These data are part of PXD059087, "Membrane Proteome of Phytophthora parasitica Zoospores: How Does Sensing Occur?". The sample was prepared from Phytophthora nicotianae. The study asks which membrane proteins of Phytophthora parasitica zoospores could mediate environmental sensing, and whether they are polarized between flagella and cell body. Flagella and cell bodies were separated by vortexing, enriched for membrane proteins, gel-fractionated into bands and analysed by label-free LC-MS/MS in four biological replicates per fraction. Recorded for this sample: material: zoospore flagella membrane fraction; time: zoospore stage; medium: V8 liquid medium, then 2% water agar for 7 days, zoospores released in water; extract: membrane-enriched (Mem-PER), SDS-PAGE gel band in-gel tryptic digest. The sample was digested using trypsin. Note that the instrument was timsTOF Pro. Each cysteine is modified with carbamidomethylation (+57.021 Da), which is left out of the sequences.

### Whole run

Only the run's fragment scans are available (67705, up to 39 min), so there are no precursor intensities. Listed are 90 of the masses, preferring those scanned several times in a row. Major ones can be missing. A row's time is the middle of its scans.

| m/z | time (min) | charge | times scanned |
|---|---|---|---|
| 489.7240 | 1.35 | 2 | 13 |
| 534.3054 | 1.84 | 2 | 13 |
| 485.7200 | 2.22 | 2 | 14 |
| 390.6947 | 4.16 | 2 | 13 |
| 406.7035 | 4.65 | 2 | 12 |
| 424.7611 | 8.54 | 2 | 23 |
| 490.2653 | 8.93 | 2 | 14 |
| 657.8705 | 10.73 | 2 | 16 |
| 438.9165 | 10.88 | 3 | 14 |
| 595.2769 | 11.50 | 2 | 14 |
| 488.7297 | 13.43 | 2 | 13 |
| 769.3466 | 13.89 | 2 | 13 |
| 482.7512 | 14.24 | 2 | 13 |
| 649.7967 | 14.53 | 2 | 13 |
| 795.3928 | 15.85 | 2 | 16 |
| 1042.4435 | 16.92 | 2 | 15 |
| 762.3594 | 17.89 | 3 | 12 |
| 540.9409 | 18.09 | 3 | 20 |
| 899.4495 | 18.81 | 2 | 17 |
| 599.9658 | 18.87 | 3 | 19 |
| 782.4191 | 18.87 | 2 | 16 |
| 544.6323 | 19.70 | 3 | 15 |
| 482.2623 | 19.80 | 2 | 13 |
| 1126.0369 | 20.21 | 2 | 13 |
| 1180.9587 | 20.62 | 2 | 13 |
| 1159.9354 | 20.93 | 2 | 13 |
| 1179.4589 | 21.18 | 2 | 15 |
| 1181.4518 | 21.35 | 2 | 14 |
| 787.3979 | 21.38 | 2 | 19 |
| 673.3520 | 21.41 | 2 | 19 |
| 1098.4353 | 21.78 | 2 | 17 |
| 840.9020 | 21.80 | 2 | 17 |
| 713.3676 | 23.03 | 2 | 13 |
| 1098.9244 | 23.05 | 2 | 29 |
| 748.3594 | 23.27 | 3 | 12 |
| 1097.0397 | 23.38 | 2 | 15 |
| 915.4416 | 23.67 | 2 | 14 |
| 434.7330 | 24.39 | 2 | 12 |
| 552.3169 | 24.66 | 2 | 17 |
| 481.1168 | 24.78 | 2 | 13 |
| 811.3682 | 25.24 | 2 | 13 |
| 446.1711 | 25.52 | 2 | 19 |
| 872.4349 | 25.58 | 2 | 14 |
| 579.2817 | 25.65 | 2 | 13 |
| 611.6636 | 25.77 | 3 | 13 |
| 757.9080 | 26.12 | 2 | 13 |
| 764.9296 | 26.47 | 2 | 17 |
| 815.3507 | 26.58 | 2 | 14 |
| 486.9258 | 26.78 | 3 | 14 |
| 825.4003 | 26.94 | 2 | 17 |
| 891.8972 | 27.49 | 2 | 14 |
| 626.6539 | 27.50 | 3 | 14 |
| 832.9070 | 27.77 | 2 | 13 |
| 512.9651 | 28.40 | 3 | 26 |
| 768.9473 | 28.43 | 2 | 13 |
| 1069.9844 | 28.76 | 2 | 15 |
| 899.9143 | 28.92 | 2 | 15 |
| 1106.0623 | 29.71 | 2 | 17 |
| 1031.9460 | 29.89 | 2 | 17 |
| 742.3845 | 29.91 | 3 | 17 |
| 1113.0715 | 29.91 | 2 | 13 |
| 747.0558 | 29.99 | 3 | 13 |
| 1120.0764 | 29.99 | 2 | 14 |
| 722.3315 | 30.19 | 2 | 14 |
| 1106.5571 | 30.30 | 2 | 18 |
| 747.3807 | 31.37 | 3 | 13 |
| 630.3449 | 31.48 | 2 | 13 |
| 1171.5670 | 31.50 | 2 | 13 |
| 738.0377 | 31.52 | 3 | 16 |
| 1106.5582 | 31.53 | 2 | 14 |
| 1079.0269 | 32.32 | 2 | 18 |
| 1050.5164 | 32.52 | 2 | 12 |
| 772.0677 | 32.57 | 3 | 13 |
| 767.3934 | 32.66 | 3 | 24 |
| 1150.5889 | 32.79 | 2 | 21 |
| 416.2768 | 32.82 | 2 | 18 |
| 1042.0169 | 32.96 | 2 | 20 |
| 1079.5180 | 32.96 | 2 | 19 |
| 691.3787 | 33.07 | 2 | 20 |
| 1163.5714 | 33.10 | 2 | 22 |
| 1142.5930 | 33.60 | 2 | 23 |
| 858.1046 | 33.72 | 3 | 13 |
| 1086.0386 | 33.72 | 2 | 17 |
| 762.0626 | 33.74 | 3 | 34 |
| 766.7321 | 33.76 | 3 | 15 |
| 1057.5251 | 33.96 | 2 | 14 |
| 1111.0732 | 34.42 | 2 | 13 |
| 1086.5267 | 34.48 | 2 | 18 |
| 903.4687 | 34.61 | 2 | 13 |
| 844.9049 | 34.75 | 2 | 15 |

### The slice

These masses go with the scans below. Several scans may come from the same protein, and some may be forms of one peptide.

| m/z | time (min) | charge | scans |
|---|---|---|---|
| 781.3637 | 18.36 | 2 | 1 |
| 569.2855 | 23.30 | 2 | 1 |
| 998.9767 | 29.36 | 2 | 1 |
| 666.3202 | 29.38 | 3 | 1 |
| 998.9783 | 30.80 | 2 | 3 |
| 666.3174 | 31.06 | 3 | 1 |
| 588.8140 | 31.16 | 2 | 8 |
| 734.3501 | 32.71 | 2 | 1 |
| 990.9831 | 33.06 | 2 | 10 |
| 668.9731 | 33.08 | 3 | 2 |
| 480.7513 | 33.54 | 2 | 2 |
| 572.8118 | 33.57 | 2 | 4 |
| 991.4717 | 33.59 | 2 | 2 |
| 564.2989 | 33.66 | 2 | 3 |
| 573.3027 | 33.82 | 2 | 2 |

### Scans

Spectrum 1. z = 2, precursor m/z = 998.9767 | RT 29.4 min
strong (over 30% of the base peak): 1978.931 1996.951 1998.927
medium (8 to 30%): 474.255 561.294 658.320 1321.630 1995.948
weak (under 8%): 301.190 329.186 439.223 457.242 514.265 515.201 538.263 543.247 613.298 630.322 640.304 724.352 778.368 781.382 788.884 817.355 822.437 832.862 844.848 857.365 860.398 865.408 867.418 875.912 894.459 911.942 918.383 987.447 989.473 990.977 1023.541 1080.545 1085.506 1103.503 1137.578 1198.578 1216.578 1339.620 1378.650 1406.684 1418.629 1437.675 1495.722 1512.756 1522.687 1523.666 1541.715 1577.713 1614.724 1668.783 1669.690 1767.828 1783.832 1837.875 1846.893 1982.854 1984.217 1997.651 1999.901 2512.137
Ions assigned: 301.19 -> a4, 329.19 -> b4, 439.22 -> b5-H2O, 457.24 -> b5, 474.26 -> y4, 514.27 -> b6, 561.29 -> y5, 630.32 -> a8, 640.30 -> b8-H2O, 658.32 -> b8, 724.35 -> y6, 781.38 -> y7, 860.40 -> b9, 875.91 -> y16-NH3 2+, 894.46 -> y8, 1080.55 -> y9, 1085.51 -> b11-H2O, 1103.50 -> b11, 1137.58 -> y10, 1198.58 -> b12-H2O, 1216.58 -> b12, 1321.63 -> y11-H2O, 1339.62 -> y11, 1378.65 -> y12-H2O, 1418.63 -> b14-H2O, 1522.69 -> y14-H2O, 1523.67 -> b15, 1668.78 -> y15, 1767.83 -> y16, 1996.95 -> parent
Match: SAAVQGSGW(ox)GWLGYSPETK [high]

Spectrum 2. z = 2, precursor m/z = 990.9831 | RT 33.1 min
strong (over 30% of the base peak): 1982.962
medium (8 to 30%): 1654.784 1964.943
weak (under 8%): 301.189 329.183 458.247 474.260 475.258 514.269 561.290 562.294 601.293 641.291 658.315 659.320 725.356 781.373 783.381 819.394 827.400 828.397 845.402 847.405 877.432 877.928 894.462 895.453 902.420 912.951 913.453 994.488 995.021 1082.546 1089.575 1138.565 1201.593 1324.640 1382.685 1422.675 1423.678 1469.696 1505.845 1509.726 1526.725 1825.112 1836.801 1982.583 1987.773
Relative to scan 1, this peptide measures about 15.99 Da lighter. Recurring here: scan 1's b4, b6, b8, y4, y5, y7 and y8.
Ions assigned: 301.19 -> a4, 329.18 -> b4, 474.26 -> y4, 514.27 -> b6, 561.29 -> y5, 601.29 -> b7, 641.29 -> b8-NH3, 658.32 -> b8, 725.36 -> y13-H2O 2+, 781.37 -> y7, 877.43 -> y8-NH3, 894.46 -> y8
Match: SAAVQGSGWGWLGYSPETK [high]

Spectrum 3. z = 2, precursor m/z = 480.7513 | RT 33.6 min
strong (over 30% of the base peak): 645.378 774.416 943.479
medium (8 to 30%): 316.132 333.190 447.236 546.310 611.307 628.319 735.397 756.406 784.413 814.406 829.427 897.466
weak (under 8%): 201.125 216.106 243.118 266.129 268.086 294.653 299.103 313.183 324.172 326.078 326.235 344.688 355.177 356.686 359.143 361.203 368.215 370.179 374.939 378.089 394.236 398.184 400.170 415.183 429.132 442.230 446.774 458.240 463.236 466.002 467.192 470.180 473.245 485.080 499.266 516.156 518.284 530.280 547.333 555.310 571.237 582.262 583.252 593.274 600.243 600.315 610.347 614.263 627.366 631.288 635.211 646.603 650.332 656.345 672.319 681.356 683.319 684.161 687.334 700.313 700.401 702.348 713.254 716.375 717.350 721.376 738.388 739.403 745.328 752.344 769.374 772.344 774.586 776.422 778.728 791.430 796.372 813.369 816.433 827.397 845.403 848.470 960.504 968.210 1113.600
Ions assigned: 316.13 -> b2, 333.19 -> y2, 442.23 -> internal-EVVN, 447.24 -> y3, 546.31 -> y4, 600.32 -> a5, 628.32 -> b5, 645.38 -> y5, 756.41 -> y6-H2O, 774.42 -> y6, 796.37 -> b6-H2O, 814.41 -> b6, 960.50 -> parent
Match: WEVVNWK [very high]

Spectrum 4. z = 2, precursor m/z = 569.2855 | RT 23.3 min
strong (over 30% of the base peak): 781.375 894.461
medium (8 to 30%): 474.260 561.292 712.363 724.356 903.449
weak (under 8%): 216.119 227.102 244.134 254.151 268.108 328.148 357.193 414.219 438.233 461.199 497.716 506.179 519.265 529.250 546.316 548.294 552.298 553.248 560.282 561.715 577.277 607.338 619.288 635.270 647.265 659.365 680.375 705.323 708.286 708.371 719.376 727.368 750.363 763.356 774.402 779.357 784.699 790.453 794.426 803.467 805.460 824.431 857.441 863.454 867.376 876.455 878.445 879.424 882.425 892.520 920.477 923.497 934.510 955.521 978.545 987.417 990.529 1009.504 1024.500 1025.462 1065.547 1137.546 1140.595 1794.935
Relative to scan 2, this peptide measures about 843.40 Da lighter. The peaks in common include that scan's y4, y5, y7 and y8.
Ions assigned: 227.10 -> internal-PE, 357.19 -> b3, 414.22 -> b4, 474.26 -> y4, 560.28 -> parent-H2O 2+, 561.29 -> y5, 577.28 -> b5, 724.36 -> y6, 763.36 -> y7-H2O, 781.38 -> y7, 876.46 -> y8-H2O, 894.46 -> y8
Match: GWLGYSPETK [very high]

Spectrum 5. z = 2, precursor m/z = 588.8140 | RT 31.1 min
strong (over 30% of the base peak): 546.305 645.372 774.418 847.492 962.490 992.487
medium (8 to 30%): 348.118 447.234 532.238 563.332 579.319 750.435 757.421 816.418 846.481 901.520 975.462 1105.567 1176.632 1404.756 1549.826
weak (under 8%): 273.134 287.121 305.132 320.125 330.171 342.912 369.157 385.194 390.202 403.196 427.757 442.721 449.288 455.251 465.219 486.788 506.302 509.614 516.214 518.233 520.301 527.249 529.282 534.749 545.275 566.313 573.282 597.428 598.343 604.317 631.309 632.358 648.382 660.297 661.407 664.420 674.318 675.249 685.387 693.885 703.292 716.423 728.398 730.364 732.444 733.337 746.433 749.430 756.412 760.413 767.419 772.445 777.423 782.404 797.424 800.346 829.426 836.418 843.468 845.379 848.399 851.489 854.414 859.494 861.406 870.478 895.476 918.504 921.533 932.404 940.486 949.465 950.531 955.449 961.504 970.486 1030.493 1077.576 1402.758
Against scan 3, this peptide measures about 216.13 Da heavier. Recurring here: that scan's y3, y4, y5 and y6.
Ions assigned: 320.13 -> internal-W(diox)E-CO, 348.12 -> internal-W(diox)E, 385.19 -> b3-H2O, 403.20 -> b3, 447.23 -> y3, 529.28 -> y4-NH3, 532.24 -> b4, 546.31 -> y4, 631.31 -> b5, 645.37 -> y5, 730.36 -> b6, 756.41 -> y6-H2O, 774.42 -> y6, 975.46 -> y7-NH3, 992.49 -> y7, 1030.49 -> b8, 1105.57 -> y8
Match: AIW(diox)EVVNWK [high]

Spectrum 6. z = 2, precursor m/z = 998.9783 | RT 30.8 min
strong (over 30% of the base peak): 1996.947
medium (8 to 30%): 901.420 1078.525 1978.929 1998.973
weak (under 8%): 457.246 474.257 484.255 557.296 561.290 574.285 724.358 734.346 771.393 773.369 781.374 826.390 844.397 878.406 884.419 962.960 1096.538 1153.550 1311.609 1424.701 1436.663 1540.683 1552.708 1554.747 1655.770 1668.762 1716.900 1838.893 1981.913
The same precursor as scan 1. A modification may sit on another residue here, which would move the fragments between the two sites. Recurring here: that scan's b5, y4, y5, y6, y7 and y15.
Ions assigned: 457.25 -> b5, 474.26 -> y4, 561.29 -> y5, 724.36 -> y6, 781.37 -> y7, 826.39 -> b9-H2O, 844.40 -> b9, 884.42 -> y16 2+, 901.42 -> b10, 1078.53 -> y9-H2O, 1096.54 -> y9, 1153.55 -> y10, 1436.66 -> b14, 1540.68 -> y14, 1668.76 -> y15, 1838.89 -> y17, 1996.95 -> parent
Match: SAAVQGSGWGW(ox)LGYSPETK [moderate]

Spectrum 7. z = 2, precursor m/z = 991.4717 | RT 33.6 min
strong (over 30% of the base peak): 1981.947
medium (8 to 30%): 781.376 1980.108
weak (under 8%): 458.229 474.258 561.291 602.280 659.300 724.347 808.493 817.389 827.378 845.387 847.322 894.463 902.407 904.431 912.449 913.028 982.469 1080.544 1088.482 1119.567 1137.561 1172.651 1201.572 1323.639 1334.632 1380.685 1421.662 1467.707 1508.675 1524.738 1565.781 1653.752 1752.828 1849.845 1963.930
Against scan 2, the neutral mass is about 0.98 Da heavier. The peaks in common include that scan's y4, y5, y7 and y8. Shifted by that mass: scan 2's b7 to 602.28, b8 to 659.30.
Ions assigned: 458.23 -> b5, 474.26 -> y4, 561.29 -> y5, 602.28 -> b7, 659.30 -> b8, 724.35 -> y6, 781.38 -> y7, 817.39 -> a9, 827.38 -> y15 2+, 845.39 -> b9, 894.46 -> y8, 902.41 -> b10, 912.45 -> y17 2+, 982.47 -> parent-H2O 2+, 1080.54 -> y9, 1088.48 -> b11, 1119.57 -> y10-H2O, 1137.56 -> y10, 1201.57 -> b12, 1323.64 -> y11, 1380.69 -> y12, 1421.66 -> b14, 1467.71 -> y13, 1508.68 -> b15, 1524.74 -> y14, 1653.75 -> y15, 1752.83 -> y16, 1981.95 -> parent
Match: SAAVQ(deam)GSGWGWLGYSPETK [very high]

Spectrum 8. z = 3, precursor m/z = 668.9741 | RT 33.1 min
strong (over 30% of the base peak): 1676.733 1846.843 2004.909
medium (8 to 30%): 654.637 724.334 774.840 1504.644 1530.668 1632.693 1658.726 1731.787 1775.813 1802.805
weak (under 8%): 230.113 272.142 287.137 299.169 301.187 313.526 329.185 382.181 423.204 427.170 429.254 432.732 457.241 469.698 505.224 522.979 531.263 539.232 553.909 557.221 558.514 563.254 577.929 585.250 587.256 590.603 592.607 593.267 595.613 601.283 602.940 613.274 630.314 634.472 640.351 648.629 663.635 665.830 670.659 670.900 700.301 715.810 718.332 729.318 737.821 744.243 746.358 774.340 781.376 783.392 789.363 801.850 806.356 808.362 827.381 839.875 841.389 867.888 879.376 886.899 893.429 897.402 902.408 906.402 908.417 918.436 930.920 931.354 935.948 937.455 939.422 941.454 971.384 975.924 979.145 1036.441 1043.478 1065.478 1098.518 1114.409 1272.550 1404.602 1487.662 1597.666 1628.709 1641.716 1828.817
Ions assigned: none made
Match: no peptide assigned

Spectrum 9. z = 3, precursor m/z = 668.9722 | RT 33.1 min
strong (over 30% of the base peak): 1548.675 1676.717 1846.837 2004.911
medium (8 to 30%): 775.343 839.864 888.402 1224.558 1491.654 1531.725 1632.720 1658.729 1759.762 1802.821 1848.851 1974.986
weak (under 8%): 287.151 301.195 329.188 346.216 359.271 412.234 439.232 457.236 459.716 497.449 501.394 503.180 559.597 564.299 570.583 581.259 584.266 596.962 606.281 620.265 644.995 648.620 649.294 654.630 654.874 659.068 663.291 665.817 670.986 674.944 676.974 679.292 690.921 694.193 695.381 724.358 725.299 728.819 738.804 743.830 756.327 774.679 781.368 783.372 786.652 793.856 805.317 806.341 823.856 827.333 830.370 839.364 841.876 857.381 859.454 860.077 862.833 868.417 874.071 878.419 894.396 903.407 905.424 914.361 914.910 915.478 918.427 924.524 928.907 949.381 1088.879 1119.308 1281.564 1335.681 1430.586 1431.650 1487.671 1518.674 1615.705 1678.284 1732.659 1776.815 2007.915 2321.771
Ions assigned: none made
Match: none found

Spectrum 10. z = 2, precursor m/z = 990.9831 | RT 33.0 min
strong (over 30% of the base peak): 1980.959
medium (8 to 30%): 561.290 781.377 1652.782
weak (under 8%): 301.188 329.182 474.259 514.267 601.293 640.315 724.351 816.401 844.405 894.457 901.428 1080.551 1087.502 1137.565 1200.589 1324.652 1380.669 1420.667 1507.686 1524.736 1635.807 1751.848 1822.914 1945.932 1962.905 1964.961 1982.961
Same precursor as scan 2 and at about the same time. Shared peaks include that scan's b4, b6, b7, y4, y5, y7 and y8.
Ions assigned: 301.19 -> a4, 329.18 -> b4, 474.26 -> y4, 514.27 -> b6, 561.29 -> y5, 601.29 -> b7, 640.32 -> b8-H2O, 724.35 -> y6, 781.38 -> y7, 816.40 -> a9, 844.41 -> b9, 894.46 -> y8, 901.43 -> b10, 1080.55 -> y9, 1087.50 -> b11, 1137.57 -> y10, 1200.59 -> b12, 1380.67 -> y12, 1420.67 -> b14, 1507.69 -> b15, 1524.74 -> y14, 1652.78 -> y15, 1751.85 -> y16, 1822.91 -> y17, 1980.96 -> parent
Match: SAAVQGSGWGWLGYSPETK [very high]

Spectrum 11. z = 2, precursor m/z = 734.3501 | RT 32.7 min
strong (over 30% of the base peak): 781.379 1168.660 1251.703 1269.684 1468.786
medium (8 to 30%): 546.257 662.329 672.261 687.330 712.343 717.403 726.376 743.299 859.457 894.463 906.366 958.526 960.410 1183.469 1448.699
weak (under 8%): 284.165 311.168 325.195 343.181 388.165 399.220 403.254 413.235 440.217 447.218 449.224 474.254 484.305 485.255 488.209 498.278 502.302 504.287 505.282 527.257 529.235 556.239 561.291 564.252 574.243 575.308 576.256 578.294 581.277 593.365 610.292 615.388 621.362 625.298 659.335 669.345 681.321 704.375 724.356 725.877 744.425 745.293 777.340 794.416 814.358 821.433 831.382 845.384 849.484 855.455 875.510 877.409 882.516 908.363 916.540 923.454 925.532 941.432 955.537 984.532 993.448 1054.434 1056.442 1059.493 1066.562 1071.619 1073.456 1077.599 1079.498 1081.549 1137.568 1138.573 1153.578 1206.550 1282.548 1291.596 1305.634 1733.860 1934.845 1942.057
Against scan 4, this peptide measures about 330.13 Da heavier. Shared peaks include scan 4's y4, y5, y6, y7 and y8. Moved by the same mass: that scan's b3 to 687.33 (b6 here).
Ions assigned: 388.17 -> b4, 474.25 -> y4, 556.24 -> b5-H2O, 561.29 -> y5, 574.24 -> b5, 659.34 -> a6, 662.33 -> y11 2+, 687.33 -> b6, 724.36 -> y6, 781.38 -> y7, 894.46 -> y8, 1137.57 -> y10, 1305.63 -> y11-H2O
Match: SGWGWLGYSPETK [high]

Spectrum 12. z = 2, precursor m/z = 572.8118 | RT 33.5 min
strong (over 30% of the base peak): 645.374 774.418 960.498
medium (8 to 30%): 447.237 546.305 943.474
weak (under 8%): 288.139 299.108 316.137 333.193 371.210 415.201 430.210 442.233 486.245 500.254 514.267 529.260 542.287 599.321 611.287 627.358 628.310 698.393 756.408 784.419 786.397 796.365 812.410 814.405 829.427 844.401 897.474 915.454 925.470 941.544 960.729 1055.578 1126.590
Compared with scan 5, the neutral mass is about 32.00 Da lighter. Recurring here: scan 5's y3, y4, y5 and y6. Shifted by that mass: scan 5's y7 to 960.50.
Ions assigned: 333.19 -> y2, 371.21 -> b3, 415.20 -> internal-WEV, 430.21 -> y3-NH3, 442.23 -> internal-EVVN, 447.24 -> y3, 500.25 -> b4, 514.27 -> internal-WEVV, 546.31 -> y4, 599.32 -> b5, 645.37 -> y5, 698.39 -> b6, 756.41 -> y6-H2O, 774.42 -> y6, 943.47 -> y7-NH3, 960.50 -> y7, 1055.58 -> y8-H2O
Match: AIWEVVNWK [very high]

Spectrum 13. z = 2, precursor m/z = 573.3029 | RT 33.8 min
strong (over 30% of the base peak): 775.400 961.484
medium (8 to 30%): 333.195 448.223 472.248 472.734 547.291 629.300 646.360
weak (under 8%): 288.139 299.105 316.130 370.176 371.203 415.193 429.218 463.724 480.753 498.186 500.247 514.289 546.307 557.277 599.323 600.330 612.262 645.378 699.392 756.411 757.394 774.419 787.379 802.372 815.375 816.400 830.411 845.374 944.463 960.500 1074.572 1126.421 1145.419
Compared with scan 12, the neutral mass is about 0.98 Da heavier. The peaks in common include scan 12's b4, b5 and y2. Shifted by that mass: that scan's y3 to 448.22, y4 to 547.29, y5 to 646.36, y6 to 775.40, y7 to 961.48.
Ions assigned: 316.13 -> internal-WE, 333.20 -> y2, 429.22 -> internal-IWE, 448.22 -> y3, 472.25 -> y7-H2O 2+, 472.73 -> y7-NH3 2+, 500.25 -> b4, 547.29 -> y4, 599.32 -> b5, 646.36 -> y5, 757.39 -> y6-H2O, 775.40 -> y6, 944.46 -> y7-NH3, 961.48 -> y7, 1074.57 -> y8
Match: AIWEVVN(deam)WK [very high]

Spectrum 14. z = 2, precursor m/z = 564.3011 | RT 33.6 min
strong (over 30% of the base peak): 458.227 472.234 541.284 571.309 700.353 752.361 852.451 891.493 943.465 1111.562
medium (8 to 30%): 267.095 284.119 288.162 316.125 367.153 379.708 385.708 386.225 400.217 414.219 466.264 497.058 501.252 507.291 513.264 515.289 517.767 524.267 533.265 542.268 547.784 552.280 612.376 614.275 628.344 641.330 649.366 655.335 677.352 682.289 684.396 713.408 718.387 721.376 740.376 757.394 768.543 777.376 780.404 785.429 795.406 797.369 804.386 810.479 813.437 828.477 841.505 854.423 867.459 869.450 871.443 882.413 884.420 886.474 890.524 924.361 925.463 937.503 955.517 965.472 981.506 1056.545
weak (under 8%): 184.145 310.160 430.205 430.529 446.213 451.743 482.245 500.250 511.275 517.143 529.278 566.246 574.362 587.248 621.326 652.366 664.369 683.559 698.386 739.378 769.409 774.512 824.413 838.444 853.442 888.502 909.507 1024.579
Relative to scan 12, this peptide measures about 17.02 Da lighter. The peaks in common include that scan's b4 and b6. Shifted by that mass: that scan's y3 to 430.21, y4 to 529.28, y5 to 628.34, y6 to 757.39, y7 to 943.47.
Ions assigned: 430.21 -> y3, 472.23 -> y7 2+, 482.25 -> b4-H2O, 500.25 -> b4, 529.28 -> y4, 628.34 -> y5, 698.39 -> b6, 739.38 -> y6-H2O, 740.38 -> y6-NH3, 757.39 -> y6, 795.41 -> b7, 925.46 -> y7-H2O, 943.47 -> y7, 1056.55 -> y8
Match: AIWEVVN(-nh3)WK [moderate]

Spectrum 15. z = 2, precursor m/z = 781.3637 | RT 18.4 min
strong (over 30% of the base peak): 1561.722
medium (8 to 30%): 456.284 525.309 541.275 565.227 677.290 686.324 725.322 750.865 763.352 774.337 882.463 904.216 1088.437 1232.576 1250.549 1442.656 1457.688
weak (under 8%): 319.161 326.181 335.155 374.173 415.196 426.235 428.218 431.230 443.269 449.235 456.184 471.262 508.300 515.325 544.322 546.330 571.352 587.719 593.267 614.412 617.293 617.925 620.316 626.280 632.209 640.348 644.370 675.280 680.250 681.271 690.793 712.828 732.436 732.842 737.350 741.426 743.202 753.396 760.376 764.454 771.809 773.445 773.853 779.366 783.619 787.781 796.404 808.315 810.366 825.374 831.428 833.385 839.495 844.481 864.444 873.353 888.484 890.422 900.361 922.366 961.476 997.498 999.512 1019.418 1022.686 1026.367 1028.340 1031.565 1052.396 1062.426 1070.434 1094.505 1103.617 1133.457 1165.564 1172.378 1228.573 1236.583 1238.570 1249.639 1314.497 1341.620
Ions assigned: 456.28 -> b5, 525.31 -> b6-H2O, 565.23 -> y5, 680.25 -> y6, 808.32 -> y7, 864.44 -> b9-H2O, 882.46 -> b9, 922.37 -> y8, 997.50 -> b10, 1019.42 -> y9, 1088.44 -> y10-H2O, 1236.58 -> b12-H2O, 1341.62 -> b13, 1442.66 -> b14, 1561.72 -> parent
Match: VGVVTSPNQDPCSTT [high]

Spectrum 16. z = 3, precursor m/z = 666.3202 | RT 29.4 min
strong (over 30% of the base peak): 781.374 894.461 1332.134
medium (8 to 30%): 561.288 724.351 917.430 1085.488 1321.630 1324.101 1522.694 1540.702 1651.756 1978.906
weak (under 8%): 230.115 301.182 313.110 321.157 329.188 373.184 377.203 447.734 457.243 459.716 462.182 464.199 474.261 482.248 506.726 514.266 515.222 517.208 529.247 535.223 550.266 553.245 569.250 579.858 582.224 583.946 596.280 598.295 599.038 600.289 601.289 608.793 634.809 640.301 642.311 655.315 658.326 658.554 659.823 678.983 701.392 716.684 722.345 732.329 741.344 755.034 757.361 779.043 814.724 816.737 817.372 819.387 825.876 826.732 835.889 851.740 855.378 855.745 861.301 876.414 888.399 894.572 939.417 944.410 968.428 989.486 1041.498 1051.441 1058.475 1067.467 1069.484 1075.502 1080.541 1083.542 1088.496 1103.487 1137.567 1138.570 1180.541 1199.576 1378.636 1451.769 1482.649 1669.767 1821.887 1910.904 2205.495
The same neutral mass as scan 1, in a different charge state and at about the same time. Recurring here: scan 1's b11, y4, y5, y6, y7, y8, y9 and y10.
Ions assigned: 230.12 -> b3, 329.19 -> b4, 377.20 -> y3, 447.73 -> y8 2+, 457.24 -> b5, 474.26 -> y4, 514.27 -> b6, 561.29 -> y5, 601.29 -> b7, 640.30 -> b8-H2O, 658.33 -> b8, 724.35 -> y6, 781.37 -> y7, 825.88 -> y15-H2O 2+, 894.46 -> y8, 1075.50 -> a11, 1080.54 -> y9, 1085.49 -> b11-H2O, 1103.49 -> b11, 1137.57 -> y10, 1321.63 -> y11-H2O, 1378.64 -> y12-H2O, 1522.69 -> y14-H2O, 1540.70 -> y14, 1651.76 -> y15-NH3
Match: SAAVQGSGW(ox)GWLGYSPETK [high]

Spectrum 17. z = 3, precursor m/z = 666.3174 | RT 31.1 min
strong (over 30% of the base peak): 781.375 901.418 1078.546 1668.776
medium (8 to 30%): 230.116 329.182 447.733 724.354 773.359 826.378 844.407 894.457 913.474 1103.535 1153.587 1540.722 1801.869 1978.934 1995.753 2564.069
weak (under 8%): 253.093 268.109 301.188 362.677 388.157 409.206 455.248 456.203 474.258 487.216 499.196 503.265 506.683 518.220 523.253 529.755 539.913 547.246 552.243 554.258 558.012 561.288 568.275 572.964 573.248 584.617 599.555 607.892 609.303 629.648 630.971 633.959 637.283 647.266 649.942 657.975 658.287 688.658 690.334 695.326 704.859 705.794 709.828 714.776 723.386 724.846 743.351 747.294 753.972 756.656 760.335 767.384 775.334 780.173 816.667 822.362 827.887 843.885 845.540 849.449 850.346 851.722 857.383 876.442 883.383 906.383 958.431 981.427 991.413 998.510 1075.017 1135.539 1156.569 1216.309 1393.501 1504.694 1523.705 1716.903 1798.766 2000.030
The same precursor as scan 16, but 2 min later. A modification may sit on another residue here, which would move the fragments between the two sites. Shared peaks include that scan's b4, y4, y5, y6, y7, y8, y8 2+ and y14.
Ions assigned: 230.12 -> b3, 301.19 -> a4, 329.18 -> b4, 362.68 -> y6 2+, 447.73 -> y8 2+, 474.26 -> y4, 561.29 -> y5, 568.28 -> y10-H2O 2+, 724.35 -> y6, 781.38 -> y7, 826.38 -> b9-H2O, 844.41 -> b9, 876.44 -> y8-H2O, 894.46 -> y8, 901.42 -> b10, 1135.54 -> y10-H2O, 1523.71 -> b15, 1540.72 -> y14, 1668.78 -> y15
Match: SAAVQGSGWGW(ox)LGYSPETK [high]

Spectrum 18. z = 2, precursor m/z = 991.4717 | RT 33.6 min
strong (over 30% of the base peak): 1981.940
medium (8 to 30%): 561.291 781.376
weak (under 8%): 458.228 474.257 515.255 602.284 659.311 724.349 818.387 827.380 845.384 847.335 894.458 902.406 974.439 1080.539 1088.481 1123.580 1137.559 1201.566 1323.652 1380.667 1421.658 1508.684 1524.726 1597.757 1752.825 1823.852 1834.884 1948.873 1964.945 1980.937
The same precursor as scan 7 and at about the same time. Shared peaks include that scan's y8, y9, y10, y11, y12, y14, y15 2+ and y16.
Ions assigned: 458.23 -> b5, 474.26 -> y4, 515.26 -> b6, 561.29 -> y5, 602.28 -> b7, 659.31 -> b8, 724.35 -> y6, 781.38 -> y7, 818.39 -> y15-H2O 2+, 827.38 -> y15 2+, 845.38 -> b9, 894.46 -> y8, 902.41 -> b10, 1080.54 -> y9, 1088.48 -> b11, 1137.56 -> y10, 1201.57 -> b12, 1323.65 -> y11, 1380.67 -> y12, 1421.66 -> b14, 1508.68 -> b15, 1524.73 -> y14, 1752.83 -> y16, 1823.85 -> y17, 1981.94 -> parent
Match: SAAVQ(deam)GSGWGWLGYSPETK [high]

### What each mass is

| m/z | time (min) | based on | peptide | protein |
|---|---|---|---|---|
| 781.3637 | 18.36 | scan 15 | VGVVTSPNQDPCSTT | Superoxide dismutase [Fe] (W2MI28) |
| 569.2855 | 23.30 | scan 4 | GWLGYSPETK | Superoxide dismutase [Fe] (W2MI28) |
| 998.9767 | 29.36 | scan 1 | SAAVQGSGW(ox)GWLGYSPETK | Superoxide dismutase [Fe] (W2MI28) |
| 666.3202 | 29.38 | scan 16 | SAAVQGSGW(ox)GWLGYSPETK | Superoxide dismutase [Fe] (W2MI28) |
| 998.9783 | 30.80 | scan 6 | SAAVQGSGWGW(ox)LGYSPETK (uncertain) | Superoxide dismutase [Fe] (W2MI28), if the peptide is right |
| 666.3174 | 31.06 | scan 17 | SAAVQGSGWGW(ox)LGYSPETK | Superoxide dismutase [Fe] (W2MI28) |
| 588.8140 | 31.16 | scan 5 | AIW(diox)EVVNWK | Superoxide dismutase [Fe] (W2MI28) |
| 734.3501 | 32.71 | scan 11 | SGWGWLGYSPETK | Superoxide dismutase [Fe] (W2MI28) |
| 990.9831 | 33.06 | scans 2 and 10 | SAAVQGSGWGWLGYSPETK | Superoxide dismutase [Fe] (W2MI28) |
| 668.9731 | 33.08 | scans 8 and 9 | unknown | - |
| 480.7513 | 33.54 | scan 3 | WEVVNWK | Superoxide dismutase [Fe] (W2MI28) |
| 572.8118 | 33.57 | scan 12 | AIWEVVNWK | Superoxide dismutase [Fe] (W2MI28) |
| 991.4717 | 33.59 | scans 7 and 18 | SAAVQ(deam)GSGWGWLGYSPETK | Superoxide dismutase [Fe] (W2MI28) |
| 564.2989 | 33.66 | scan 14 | AIWEVVN(-nh3)WK (uncertain) | Superoxide dismutase [Fe] (W2MI28), if the peptide is right |
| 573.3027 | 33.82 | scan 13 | AIWEVVN(deam)WK | Superoxide dismutase [Fe] (W2MI28) |

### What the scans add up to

- Scans 1, 2, 3, 4, 5, 7, 10, 11, 12, 13, 15, 16, 17 and 18: 6 peptides of Superoxide dismutase [Fe] (L914_17221, W2MI28). These scans cover residues 138-156, 158-172 and 201-209 of its 302 residues. Scans 6 and 14 may belong here too.